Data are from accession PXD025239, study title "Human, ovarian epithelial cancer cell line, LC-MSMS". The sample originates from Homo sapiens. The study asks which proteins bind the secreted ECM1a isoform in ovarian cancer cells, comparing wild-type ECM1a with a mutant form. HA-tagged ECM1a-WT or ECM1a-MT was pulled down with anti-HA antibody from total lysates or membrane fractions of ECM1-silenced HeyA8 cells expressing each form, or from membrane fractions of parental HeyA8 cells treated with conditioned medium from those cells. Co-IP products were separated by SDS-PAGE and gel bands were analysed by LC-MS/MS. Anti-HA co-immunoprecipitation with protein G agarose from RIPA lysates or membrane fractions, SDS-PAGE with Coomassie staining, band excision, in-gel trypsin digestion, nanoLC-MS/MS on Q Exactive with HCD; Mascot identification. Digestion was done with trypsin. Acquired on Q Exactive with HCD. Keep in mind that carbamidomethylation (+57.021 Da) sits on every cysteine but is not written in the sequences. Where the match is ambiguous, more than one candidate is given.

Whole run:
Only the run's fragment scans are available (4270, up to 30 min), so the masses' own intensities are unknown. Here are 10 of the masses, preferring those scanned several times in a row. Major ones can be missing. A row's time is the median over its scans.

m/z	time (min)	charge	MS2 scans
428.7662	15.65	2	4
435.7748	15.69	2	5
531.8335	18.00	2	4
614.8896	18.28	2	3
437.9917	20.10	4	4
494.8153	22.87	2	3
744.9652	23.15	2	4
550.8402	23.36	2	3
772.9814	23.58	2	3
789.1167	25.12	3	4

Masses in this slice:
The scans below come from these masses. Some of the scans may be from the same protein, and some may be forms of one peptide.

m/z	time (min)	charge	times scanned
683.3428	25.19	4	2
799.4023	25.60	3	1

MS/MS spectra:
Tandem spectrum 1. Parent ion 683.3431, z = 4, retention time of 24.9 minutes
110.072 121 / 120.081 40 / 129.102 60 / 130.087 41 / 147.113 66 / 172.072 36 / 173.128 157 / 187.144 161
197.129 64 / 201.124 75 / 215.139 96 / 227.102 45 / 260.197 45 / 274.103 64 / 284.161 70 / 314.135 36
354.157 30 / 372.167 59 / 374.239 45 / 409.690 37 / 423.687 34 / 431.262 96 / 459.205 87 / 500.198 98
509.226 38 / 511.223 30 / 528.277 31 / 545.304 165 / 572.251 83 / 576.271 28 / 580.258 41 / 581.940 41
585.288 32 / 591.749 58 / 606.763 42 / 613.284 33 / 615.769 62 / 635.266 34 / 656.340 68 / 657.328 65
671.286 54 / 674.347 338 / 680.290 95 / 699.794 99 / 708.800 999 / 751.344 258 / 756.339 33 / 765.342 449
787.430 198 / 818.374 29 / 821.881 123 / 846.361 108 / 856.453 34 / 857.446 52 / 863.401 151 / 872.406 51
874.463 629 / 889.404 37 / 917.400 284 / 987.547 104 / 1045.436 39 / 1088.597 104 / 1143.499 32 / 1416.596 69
Proposed sequence: unknown

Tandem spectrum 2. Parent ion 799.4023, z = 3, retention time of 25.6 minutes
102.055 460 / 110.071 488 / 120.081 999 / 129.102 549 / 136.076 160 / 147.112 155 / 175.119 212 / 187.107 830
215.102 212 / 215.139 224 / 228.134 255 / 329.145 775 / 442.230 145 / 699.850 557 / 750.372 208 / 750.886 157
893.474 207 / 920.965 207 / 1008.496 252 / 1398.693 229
Proposed sequence: DVNINIIDTPGHVDFTIEVER (confidence 90%)
Peak assignments:
ion	m/z
imm(E)	102.06
imm(H)	110.07
imm(F)	120.08
y1	175.12
a2	187.11
b2	215.10
internal TI	215.14
internal NI	228.13
b3	329.15
b4	442.23
y12^2	699.85
y13^2	750.37
y7	893.47
y16^2	920.97
y8	1008.50
y12	1398.69

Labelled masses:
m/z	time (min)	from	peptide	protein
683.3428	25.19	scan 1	no label	-
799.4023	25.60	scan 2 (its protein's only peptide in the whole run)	DVNINIIDTPGHVDFTIEVER	GFM1 (rests on one peptide)